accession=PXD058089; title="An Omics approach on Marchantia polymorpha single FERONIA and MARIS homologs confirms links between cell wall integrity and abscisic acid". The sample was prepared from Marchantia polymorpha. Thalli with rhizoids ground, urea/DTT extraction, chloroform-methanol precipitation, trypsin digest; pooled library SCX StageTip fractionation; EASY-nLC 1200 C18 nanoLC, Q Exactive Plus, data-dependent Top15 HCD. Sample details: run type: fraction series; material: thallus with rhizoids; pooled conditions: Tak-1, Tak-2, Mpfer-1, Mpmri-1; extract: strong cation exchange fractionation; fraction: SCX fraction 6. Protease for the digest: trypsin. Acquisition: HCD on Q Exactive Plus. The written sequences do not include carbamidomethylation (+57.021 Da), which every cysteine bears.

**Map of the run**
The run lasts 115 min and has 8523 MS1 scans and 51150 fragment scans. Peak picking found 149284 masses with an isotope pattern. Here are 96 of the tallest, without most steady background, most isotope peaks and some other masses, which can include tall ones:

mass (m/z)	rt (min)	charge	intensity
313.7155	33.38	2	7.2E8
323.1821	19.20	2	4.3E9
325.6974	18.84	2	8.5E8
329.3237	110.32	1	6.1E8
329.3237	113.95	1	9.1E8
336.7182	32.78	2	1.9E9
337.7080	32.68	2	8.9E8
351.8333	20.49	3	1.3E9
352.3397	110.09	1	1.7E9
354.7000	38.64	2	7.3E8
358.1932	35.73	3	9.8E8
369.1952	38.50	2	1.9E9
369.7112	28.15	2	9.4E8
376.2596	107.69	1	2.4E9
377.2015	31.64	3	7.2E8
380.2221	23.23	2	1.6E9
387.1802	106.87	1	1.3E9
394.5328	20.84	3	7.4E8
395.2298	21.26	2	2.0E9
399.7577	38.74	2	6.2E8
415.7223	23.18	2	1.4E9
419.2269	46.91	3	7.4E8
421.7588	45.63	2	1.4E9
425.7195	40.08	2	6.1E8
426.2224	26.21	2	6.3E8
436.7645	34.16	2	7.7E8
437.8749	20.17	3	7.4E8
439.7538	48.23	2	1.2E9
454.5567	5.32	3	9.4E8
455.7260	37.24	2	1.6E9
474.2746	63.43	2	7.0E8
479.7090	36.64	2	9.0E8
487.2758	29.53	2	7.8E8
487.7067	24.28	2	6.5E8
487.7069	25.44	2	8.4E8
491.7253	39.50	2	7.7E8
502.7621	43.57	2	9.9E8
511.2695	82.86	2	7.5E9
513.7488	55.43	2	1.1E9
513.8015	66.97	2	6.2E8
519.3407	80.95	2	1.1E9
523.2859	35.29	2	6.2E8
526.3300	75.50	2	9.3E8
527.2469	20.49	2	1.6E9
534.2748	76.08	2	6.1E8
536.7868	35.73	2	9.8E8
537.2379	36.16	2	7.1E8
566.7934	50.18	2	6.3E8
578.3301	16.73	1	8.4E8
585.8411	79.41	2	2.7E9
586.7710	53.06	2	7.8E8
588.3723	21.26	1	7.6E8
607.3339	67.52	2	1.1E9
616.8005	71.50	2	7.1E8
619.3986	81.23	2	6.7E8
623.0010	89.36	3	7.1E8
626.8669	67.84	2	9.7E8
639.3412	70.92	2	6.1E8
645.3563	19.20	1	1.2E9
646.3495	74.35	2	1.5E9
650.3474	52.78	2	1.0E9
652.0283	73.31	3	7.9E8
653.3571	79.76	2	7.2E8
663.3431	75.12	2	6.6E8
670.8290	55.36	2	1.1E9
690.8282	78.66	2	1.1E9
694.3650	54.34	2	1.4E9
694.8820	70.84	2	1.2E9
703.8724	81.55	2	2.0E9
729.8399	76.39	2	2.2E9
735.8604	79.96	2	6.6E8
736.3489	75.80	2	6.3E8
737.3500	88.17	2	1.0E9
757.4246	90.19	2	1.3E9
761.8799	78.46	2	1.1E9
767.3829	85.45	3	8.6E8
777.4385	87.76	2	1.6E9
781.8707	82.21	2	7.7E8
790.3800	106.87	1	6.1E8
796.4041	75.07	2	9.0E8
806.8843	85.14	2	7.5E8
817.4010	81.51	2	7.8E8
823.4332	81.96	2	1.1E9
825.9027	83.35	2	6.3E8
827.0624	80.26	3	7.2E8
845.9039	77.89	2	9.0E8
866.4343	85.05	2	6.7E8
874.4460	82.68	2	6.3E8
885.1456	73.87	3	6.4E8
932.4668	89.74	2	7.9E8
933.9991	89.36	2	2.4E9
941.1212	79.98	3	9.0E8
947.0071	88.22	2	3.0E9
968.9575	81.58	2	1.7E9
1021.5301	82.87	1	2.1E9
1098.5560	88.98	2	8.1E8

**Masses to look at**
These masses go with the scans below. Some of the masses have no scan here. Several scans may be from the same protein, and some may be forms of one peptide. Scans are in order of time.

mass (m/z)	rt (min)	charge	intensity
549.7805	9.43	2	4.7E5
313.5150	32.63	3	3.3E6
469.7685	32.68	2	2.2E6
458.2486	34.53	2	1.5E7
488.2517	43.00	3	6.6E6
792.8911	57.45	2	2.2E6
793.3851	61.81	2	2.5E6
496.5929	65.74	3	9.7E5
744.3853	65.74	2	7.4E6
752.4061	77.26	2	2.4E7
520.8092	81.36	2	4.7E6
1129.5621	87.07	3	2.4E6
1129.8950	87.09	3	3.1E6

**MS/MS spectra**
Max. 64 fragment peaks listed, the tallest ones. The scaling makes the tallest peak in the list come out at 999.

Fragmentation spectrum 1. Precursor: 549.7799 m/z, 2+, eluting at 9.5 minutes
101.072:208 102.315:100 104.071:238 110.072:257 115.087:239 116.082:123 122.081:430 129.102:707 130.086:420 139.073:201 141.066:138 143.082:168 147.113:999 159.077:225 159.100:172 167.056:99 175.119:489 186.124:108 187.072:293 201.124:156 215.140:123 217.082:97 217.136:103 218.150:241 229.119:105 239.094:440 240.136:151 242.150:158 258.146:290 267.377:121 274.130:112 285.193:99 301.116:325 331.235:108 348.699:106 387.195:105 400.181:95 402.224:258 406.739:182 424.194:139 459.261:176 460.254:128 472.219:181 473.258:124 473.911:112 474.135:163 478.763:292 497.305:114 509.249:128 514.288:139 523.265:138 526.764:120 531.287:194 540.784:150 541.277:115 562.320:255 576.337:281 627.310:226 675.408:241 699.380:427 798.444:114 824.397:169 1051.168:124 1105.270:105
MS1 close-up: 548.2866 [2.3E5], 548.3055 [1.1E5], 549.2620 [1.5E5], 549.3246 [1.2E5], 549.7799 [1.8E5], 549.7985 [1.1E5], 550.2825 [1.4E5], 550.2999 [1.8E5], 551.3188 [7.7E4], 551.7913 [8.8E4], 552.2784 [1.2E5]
Top hit: GENVHSSIQK
Reliability: firm
Runners-up: none close
Protein: Deoxynucleoside kinase domain-containing protein (AXG93_4762s1050, A0A176W368)
Peak assignments: {"imm(Q)": 101.072, "imm(H)": 110.072, "y1-H2O": 129.102, "y1-NH3": 130.086, "y1": 147.113, "a2": 159.077, "b2": 187.072, "y2-NH3": 258.146, "b3": 301.116, "b4": 400.181, "prec-H2O^2+": 540.784, "prec-NH3^2+": 541.277, "y5": 562.320, "y6": 699.380, "y7": 798.444, "b8": 824.397}

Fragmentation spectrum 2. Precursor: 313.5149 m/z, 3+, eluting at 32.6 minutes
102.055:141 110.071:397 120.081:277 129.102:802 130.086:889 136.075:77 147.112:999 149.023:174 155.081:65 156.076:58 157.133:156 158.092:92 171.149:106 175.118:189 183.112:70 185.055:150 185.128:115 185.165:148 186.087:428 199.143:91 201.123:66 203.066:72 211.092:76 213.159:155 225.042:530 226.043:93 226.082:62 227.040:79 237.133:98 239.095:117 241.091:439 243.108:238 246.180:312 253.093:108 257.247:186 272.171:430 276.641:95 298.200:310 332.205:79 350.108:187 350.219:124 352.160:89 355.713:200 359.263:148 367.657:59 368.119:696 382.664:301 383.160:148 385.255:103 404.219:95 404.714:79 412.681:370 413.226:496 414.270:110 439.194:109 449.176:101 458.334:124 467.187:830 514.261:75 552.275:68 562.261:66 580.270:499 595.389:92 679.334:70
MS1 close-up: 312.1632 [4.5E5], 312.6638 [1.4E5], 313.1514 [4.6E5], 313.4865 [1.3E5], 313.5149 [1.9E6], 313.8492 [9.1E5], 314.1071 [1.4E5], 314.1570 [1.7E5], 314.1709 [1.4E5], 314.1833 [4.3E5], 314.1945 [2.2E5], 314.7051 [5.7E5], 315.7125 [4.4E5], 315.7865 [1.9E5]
Top hit: IDDHVIVK
Reliability: firm
Runners-up: none close
Protein: Alpha-amylase (AXG93_3911s1400, A0A176W325)
Peak assignments: {"imm(H)": 110.071, "y1-H2O": 129.102, "y1-NH3": 130.086, "y1": 147.112, "a2": 201.123, "y2": 246.180, "y5^2+": 298.200, "int. HVI": 350.219, "int. DHV": 352.160, "y6^2+": 355.713, "y3": 359.263, "int. DDH": 368.119, "y7-H2O^2+": 404.219, "y7-NH3^2+": 404.714, "y7^2+": 413.226, "y4": 458.334, "int. DDHV": 467.187, "a5": 552.275, "b5-H2O": 562.261, "b5": 580.270, "y5": 595.389}

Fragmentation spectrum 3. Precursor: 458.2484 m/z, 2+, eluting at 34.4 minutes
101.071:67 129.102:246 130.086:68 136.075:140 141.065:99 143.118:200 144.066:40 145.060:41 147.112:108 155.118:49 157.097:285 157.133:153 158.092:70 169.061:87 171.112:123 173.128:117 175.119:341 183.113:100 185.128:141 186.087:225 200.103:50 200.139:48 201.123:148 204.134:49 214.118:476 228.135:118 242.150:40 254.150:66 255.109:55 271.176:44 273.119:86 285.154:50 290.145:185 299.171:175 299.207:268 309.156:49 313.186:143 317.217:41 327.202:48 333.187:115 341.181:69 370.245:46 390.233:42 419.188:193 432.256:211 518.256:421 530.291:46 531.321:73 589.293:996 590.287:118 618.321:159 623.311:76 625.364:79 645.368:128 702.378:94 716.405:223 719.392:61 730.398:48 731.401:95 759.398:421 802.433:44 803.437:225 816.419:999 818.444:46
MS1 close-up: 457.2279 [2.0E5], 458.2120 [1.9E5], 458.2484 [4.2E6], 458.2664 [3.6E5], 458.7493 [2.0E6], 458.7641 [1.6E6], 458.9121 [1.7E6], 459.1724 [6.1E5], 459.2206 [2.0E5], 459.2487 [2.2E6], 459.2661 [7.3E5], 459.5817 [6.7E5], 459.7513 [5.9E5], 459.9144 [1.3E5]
Top hit: VGGLAVEDR
Reliability: firm
Runners-up: none close
Protein: methylmalonate-semialdehyde dehydrogenase (CoA acylating) (AXG93_4625s1120, A0A176VVT7)
Peak assignments: {"a2": 129.102, "int. GL-CO": 143.118, "b2": 157.097, "int. LA-CO": 157.133, "y1-NH3": 158.092, "int. GL": 171.112, "y1": 175.119, "int. LA": 185.128, "b3": 214.118, "int. GGL": 228.135, "int. GLA": 242.150, "y2-NH3": 273.119, "y2": 290.145, "int. GGLA": 299.171, "a4": 299.207, "b4": 327.202, "y3": 419.188, "y4": 518.256, "y5": 589.293, "y6": 702.378, "y7": 759.398, "y8": 816.419}

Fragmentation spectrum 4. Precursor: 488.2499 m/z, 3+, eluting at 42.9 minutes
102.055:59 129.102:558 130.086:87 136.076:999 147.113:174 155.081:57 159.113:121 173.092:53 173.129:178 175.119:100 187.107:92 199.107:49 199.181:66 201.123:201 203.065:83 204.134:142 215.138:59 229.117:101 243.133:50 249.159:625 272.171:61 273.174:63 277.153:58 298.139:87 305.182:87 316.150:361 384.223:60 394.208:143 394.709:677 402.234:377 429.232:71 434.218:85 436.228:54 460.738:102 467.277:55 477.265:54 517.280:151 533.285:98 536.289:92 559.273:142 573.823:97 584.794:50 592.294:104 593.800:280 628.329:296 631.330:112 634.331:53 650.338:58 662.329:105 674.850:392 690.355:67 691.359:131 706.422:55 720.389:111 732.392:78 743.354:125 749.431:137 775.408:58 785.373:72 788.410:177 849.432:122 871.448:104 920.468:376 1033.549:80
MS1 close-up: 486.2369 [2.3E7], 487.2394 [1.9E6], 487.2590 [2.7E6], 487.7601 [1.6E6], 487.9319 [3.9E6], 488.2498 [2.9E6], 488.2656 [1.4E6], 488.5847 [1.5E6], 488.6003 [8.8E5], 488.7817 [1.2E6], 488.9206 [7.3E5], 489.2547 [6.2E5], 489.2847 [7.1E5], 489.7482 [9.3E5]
Top hit: not identified
Seems to contain ions of: ISDLIAEKDATSAK, 3+, precursor 487.93. Ions: y1 147.113, b2 201.123, y3 305.182, b3 316.150, b4 429.232, y5 477.265, y6 592.294, y7 720.389, y8 849.432, y9 920.468, y10 1033.549

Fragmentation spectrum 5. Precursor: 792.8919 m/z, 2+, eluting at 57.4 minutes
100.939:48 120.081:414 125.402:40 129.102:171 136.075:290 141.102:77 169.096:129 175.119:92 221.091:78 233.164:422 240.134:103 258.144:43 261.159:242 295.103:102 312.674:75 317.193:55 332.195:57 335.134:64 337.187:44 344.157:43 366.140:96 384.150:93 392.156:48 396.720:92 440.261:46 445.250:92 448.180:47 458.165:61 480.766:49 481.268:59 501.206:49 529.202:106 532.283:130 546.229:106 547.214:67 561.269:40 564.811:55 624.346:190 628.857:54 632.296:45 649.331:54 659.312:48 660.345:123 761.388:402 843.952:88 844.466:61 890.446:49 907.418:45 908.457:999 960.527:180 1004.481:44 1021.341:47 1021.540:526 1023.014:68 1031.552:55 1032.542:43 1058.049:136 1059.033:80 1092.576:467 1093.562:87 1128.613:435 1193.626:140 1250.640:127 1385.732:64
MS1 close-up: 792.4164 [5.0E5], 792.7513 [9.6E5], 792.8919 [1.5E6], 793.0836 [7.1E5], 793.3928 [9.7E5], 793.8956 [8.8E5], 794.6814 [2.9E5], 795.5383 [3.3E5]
Top hit: YGNGTAIFTQSGAAAR
Reliability: firm
Runners-up: none close
Protein: methylmalonate-semialdehyde dehydrogenase (CoA acylating) (AXG93_4625s1120, A0A176VVT7)
Peak assignments: {"imm(F)": 120.081, "imm(Y)": 136.075, "y1": 175.119, "b2": 221.091, "y3": 317.193, "b3": 335.134, "int. NGTA": 344.157, "b4": 392.156, "y5": 445.250, "y6": 532.283, "b6-H2O": 546.229, "b6-NH3": 547.214, "b7-H2O": 659.312, "y7": 660.345, "y8": 761.388, "y9-H2O": 890.446, "y9": 908.457, "y10": 1021.540, "y11": 1092.576, "y12": 1193.626, "y13": 1250.640}
Apparently also in the isolation window: FLADNQTTVEKPAPAPAPSPAPR, 3+, precursor 792.42. Ions: b2 261.159, b3 332.195, y4 440.261, b5 561.269, y6 624.346, y10 960.527, y12 1128.613

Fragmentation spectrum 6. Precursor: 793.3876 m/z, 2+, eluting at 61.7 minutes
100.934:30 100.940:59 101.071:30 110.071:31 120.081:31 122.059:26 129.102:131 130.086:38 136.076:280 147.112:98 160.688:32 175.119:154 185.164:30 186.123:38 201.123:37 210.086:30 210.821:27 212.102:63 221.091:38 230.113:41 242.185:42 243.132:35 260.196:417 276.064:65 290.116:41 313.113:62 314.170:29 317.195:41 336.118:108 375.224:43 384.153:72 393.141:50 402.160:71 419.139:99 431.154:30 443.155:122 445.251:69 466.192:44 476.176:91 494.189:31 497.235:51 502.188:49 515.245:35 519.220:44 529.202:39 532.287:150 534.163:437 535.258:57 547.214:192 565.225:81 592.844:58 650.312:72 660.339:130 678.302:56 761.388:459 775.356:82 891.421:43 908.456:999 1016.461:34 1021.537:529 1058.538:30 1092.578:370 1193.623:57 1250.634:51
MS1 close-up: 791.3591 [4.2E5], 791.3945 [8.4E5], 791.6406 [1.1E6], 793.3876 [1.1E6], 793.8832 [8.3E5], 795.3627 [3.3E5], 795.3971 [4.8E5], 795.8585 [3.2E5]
Compared with scan 5, this peptide measures about 0.99 Da heavier. Recurring here: scan 5's y6, y7, y8, y9, y10, y11, y12 and y13. Moved by the same mass: that scan's b3 to 336.118, b4 to 393.141.
Top hit: YGN[Deamidated]GTAIFTQSGAAAR
Reliability: firm
Runners-up: none close
Protein: methylmalonate-semialdehyde dehydrogenase (CoA acylating) (AXG93_4625s1120, A0A176VVT7)
Peak assignments: {"imm(Q)": 101.071, "imm(F)": 120.081, "imm(Y)": 136.076, "y1": 175.119, "int. TQ-H2O": 212.102, "b2": 221.091, "int. TQ": 230.113, "y3": 317.195, "b3": 336.118, "b4": 393.141, "y5": 445.251, "a5": 466.192, "b5-H2O": 476.176, "b5": 494.189, "y6": 532.287, "b6-H2O": 547.214, "b6": 565.225, "a7": 650.312, "y7": 660.339, "b7": 678.302, "y8": 761.388, "y9-NH3": 891.421, "y9": 908.456, "y10": 1021.537, "y11": 1092.578, "y12": 1193.623, "y13": 1250.634}

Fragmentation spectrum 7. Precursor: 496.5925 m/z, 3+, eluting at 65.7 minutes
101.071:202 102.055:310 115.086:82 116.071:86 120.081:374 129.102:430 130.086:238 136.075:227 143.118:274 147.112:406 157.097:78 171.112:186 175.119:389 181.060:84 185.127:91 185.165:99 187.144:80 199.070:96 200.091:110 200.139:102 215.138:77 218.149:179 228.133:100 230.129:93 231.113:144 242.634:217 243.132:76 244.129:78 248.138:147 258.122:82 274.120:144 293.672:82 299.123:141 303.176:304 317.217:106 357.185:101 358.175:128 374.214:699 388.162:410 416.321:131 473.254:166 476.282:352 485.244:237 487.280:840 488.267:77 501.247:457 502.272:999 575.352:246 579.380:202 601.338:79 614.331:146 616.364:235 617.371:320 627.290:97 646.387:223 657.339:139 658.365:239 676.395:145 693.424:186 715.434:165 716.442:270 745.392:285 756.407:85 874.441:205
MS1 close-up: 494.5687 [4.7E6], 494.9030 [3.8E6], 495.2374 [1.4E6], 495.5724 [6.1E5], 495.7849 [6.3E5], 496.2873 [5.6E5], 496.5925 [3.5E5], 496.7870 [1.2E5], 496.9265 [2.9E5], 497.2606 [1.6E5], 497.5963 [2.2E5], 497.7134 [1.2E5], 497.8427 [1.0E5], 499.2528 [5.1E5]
Top hit: ICNLIESGVQAGAR
Reliability: firm
Runners-up: none close
Protein: methylmalonate-semialdehyde dehydrogenase (CoA acylating) (AXG93_4625s1120, A0A176VVT7)
Peak assignments: {"imm(Q)": 101.071, "imm(E)": 102.055, "y1": 175.119, "int. SGV": 244.129, "b2": 274.120, "y3": 303.176, "y4-NH3": 357.185, "y4": 374.214, "b3": 388.162, "a4": 473.254, "y5-NH3": 485.244, "b4": 501.247, "y5": 502.272, "y6": 601.338, "b5": 614.331, "y7": 658.365, "y8": 745.392, "y9": 874.441}

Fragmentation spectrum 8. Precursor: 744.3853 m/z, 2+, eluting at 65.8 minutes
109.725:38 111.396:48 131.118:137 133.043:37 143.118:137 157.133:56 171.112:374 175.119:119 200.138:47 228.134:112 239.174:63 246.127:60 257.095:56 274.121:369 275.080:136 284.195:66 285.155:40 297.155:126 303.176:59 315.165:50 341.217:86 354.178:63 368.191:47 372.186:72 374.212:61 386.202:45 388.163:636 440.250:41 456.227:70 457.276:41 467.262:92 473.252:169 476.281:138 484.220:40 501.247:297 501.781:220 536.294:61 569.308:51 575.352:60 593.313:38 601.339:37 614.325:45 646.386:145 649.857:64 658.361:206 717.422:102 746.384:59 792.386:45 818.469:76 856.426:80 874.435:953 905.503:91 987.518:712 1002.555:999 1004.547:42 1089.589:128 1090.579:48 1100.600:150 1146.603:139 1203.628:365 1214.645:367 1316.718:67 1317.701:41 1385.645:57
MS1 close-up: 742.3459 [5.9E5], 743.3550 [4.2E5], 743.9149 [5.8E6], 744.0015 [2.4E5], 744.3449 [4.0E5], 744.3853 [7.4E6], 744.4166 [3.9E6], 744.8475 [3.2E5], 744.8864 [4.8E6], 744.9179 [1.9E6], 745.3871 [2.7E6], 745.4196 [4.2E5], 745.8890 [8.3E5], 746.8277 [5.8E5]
The same neutral mass as scan 7, at another charge and at about the same time. Shared peaks include that scan's b4, b5, y1, y3, y4, y6, y7 and y9.
Top hit: ICNLIESGVQAGAR
Reliability: firm
Runners-up: none close
Protein: methylmalonate-semialdehyde dehydrogenase (CoA acylating) (AXG93_4625s1120, A0A176VVT7)
Peak assignments: {"imm(C(cam))": 133.043, "y1": 175.119, "int. NL-CO": 200.138, "int. NL": 228.134, "a2": 246.127, "b2": 274.121, "int. CN": 275.080, "int. GVQ": 285.155, "y3": 303.176, "int. SGVQ": 372.186, "y4": 374.212, "b3": 388.163, "a4": 473.252, "b4-NH3": 484.220, "b4": 501.247, "y6": 601.339, "b5": 614.325, "y7": 658.361, "y9-H2O": 856.426, "y9": 874.435, "y10": 987.518, "y11": 1100.600, "y12": 1214.645}
Apparently also in the isolation window: VALGGSPSTAAVSTLR, 2+, precursor 743.91. Ions: b2 171.112, b3 284.195, b4 341.217, y4 476.281, y5 575.352, y6 646.386, y7 717.422, y8 818.469, y9 905.503, y10 1002.555, y11 1089.589, y12 1146.603, y13 1203.628, y14 1316.718

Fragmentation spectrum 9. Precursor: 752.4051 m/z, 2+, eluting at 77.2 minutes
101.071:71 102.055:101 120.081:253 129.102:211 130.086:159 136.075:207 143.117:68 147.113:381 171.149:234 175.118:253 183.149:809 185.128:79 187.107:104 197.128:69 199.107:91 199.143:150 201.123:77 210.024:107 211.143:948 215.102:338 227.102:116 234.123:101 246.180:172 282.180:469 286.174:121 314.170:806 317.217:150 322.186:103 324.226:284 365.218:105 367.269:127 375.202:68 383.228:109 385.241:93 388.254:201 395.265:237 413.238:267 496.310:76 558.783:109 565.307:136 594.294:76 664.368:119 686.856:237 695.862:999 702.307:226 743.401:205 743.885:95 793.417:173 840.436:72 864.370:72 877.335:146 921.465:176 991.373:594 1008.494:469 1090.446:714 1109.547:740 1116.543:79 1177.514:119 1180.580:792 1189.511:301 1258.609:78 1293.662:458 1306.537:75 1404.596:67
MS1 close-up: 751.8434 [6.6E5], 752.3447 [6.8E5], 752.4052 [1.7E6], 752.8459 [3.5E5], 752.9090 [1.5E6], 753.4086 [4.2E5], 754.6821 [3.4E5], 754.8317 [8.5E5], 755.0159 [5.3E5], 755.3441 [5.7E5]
Top hit: LPLATSQEFEAAVK
Reliability: firm
Runners-up: none close
Protein: methylmalonate-semialdehyde dehydrogenase (CoA acylating) (AXG93_4625s1120, A0A176VVT7)
Peak assignments: {"imm(Q)": 101.071, "imm(E)": 102.055, "imm(F)": 120.081, "y1-H2O": 129.102, "y1-NH3": 130.086, "y1": 147.113, "a2": 183.149, "int. LA": 185.128, "b2": 211.143, "y2": 246.180, "int. PLA": 282.180, "int. LAT": 286.174, "y3": 317.217, "b3": 324.226, "a4": 367.269, "int. PLAT": 383.228, "y4": 388.254, "b4": 395.265, "b5": 496.310, "y6": 664.368, "y13-H2O^2+": 686.856, "y13^2+": 695.862, "prec-H2O^2+": 743.401, "prec-NH3^2+": 743.885, "b8": 840.436, "y8": 921.465, "y9": 1008.494, "y10": 1109.547, "b10": 1116.543, "y11": 1180.580, "y12": 1293.662}

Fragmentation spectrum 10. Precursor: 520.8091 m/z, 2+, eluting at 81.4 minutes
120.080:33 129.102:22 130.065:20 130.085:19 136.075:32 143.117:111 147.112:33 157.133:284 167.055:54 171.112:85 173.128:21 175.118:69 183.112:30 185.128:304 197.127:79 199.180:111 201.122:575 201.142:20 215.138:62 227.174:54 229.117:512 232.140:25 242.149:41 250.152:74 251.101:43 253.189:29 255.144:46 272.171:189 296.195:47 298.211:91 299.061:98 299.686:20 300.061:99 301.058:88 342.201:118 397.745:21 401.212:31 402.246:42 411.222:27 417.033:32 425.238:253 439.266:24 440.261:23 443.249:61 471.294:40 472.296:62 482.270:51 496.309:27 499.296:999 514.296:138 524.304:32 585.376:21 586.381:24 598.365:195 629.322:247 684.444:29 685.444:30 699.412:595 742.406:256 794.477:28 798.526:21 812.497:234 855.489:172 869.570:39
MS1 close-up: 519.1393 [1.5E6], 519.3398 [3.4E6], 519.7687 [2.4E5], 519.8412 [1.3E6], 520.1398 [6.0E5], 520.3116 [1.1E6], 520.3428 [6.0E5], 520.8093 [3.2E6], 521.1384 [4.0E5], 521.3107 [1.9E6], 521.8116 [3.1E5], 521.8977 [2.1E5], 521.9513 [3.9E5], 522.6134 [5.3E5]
Top hit: DLLTVPGIGR
Reliability: firm
Runners-up: none close
Protein: Deoxynucleoside kinase domain-containing protein (AXG93_4762s1050, A0A176W368)
Peak assignments: {"int. GI-CO": 143.117, "int. GI": 171.112, "y1": 175.118, "int. VP": 197.127, "int. LL-CO": 199.180, "a2": 201.122, "int. LT": 215.138, "int. LL": 227.174, "b2": 229.117, "y2": 232.140, "y5^2+": 250.152, "y6^2+": 299.686, "b3": 342.201, "y8-H2O^2+": 397.745, "y4": 402.246, "b4-H2O": 425.238, "b4": 443.249, "y5-NH3": 482.270, "y5": 499.296, "b5-H2O": 524.304, "y6": 598.365, "y7": 699.412, "y8": 812.497}

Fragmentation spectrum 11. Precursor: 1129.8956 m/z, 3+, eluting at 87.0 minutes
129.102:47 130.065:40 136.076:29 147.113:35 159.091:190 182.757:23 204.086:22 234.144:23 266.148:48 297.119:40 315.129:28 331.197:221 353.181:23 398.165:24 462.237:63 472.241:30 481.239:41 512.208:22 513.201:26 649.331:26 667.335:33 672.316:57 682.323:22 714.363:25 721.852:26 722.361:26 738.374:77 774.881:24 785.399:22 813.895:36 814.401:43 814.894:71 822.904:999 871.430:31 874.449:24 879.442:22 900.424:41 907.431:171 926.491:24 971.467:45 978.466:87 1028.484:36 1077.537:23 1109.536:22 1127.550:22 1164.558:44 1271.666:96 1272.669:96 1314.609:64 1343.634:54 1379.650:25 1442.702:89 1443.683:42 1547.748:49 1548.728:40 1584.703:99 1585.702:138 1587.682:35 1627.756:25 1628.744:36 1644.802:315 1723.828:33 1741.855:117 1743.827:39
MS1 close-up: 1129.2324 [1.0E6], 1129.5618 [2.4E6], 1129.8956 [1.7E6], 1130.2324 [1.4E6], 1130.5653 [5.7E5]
Top hit: EKVDELADAGVTDVWLPPASQSVAPQGYMPSK at M+2
Reliability: firm
Runners-up: none close
Protein: Alpha-amylase (AXG93_3911s1400, A0A176W325)
Peak assignments: {"y1-H2O": 129.102, "imm(Y)": 136.076, "y1": 147.113, "imm(W)": 159.091, "y2": 234.144, "int. PPA": 266.148, "int. ADAG": 315.129, "y3": 331.197, "int. PPAS": 353.181, "y4": 462.237, "b4": 472.241, "int. PPASQ": 481.239, "b13^2+": 672.316, "y6": 682.323, "b6": 714.363, "b14^2+": 721.852, "b7": 785.399, "y16-H2O^2+": 813.895, "y16-NH3^2+": 814.401, "b15^2+": 814.894, "y16^2+": 822.904, "b16^2+": 871.430, "y17^2+": 879.442, "b8": 900.424, "y8": 907.431, "b9": 971.467, "y9": 978.466, "b10": 1028.484, "y10": 1077.537, "b11-H2O": 1109.536, "b11": 1127.550, "y11": 1164.558, "b13": 1343.634, "y13": 1379.650, "b14": 1442.702, "y15": 1547.748, "y16-NH3": 1627.756, "y16": 1644.802, "b16-H2O": 1723.828, "b16": 1741.855}

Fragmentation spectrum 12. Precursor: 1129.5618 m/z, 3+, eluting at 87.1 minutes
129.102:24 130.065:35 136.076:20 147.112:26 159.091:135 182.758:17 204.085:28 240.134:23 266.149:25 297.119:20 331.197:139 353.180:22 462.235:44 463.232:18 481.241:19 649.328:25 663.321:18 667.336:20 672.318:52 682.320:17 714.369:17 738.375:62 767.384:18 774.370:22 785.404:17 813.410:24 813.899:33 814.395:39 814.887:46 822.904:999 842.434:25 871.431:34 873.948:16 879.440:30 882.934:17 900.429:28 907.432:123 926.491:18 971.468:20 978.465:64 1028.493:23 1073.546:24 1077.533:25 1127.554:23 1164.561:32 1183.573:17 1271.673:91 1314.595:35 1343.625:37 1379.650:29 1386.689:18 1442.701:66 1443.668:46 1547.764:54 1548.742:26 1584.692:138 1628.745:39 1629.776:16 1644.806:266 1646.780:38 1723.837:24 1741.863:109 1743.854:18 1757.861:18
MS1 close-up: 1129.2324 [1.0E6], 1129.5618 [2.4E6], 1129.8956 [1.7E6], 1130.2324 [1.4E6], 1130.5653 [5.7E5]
Top hit: EKVDELADAGVTDVWLPPASQSVAPQGYMPSK at M+1
Reliability: firm
Runners-up: none close
Protein: Alpha-amylase (AXG93_3911s1400, A0A176W325)
Peak assignments: {"y1-H2O": 129.102, "imm(Y)": 136.076, "y1": 147.112, "imm(W)": 159.091, "b2-H2O": 240.134, "int. PPA": 266.149, "y3": 331.197, "int. PPAS": 353.180, "y4": 462.235, "int. PPASQ": 481.241, "b13-H2O^2+": 663.321, "b13^2+": 672.318, "y6": 682.320, "b6": 714.369, "b7-H2O": 767.384, "y15^2+": 774.370, "b7": 785.404, "y16-H2O^2+": 813.899, "y16-NH3^2+": 814.395, "b15^2+": 814.887, "y16^2+": 822.904, "b16^2+": 871.431, "y17^2+": 879.440, "b8": 900.429, "y8": 907.432, "b9": 971.468, "y9": 978.465, "b10": 1028.493, "y10": 1077.533, "b11": 1127.554, "y11": 1164.561, "b13": 1343.625, "y13": 1379.650, "b14": 1442.701, "y15": 1547.764, "y16": 1644.806, "b16-H2O": 1723.837, "b16": 1741.863, "y17": 1757.861}

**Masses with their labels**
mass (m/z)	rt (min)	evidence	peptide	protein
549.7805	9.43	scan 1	GENVHSSIQK	Deoxynucleoside kinase domain-containing protein (A0A176W368)
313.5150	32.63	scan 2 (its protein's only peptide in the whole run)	IDDHVIVK	Alpha-amylase (A0A176W325) (rests on one peptide)
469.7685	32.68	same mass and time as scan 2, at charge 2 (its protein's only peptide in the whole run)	IDDHVIVK	Alpha-amylase (A0A176W325) (rests on one peptide)
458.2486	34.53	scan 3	VGGLAVEDR	methylmalonate-semialdehyde dehydrogenase (CoA acylating) (A0A176VVT7)
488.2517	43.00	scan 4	unassigned	-
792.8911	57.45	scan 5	YGNGTAIFTQSGAAAR	methylmalonate-semialdehyde dehydrogenase (CoA acylating) (A0A176VVT7)
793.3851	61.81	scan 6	YGN[Deamidated]GTAIFTQSGAAAR	methylmalonate-semialdehyde dehydrogenase (CoA acylating) (A0A176VVT7)
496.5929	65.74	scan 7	ICNLIESGVQAGAR	methylmalonate-semialdehyde dehydrogenase (CoA acylating) (A0A176VVT7)
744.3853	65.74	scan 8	ICNLIESGVQAGAR	methylmalonate-semialdehyde dehydrogenase (CoA acylating) (A0A176VVT7)
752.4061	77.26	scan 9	LPLATSQEFEAAVK	methylmalonate-semialdehyde dehydrogenase (CoA acylating) (A0A176VVT7)
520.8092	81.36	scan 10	DLLTVPGIGR	Deoxynucleoside kinase domain-containing protein (A0A176W368)
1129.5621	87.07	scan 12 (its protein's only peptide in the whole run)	EKVDELADAGVTDVWLPPASQSVAPQGYMPSK at M+1	Alpha-amylase (A0A176W325) (rests on one peptide)
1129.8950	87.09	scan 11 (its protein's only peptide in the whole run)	EKVDELADAGVTDVWLPPASQSVAPQGYMPSK at M+2	Alpha-amylase (A0A176W325) (rests on one peptide)

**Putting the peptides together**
- Scans 1 and 10: 2 peptides of Deoxynucleoside kinase domain-containing protein (AXG93_4762s1050, A0A176W368). These scans cover residues 281-290 and 595-604 of its 691 residues.
- Scans 2, 11 and 12: 2 peptides of Alpha-amylase (AXG93_3911s1400, A0A176W325). These scans cover residues 130-161 and 467-474 of its 519 residues.
- Scans 3, 5, 6, 7, 8 and 9: 4 peptides of methylmalonate-semialdehyde dehydrogenase (CoA acylating) (AXG93_4625s1120, A0A176VVT7). These scans cover residues 187-195, 233-246, 529-542 and 605-620 of its 695 residues.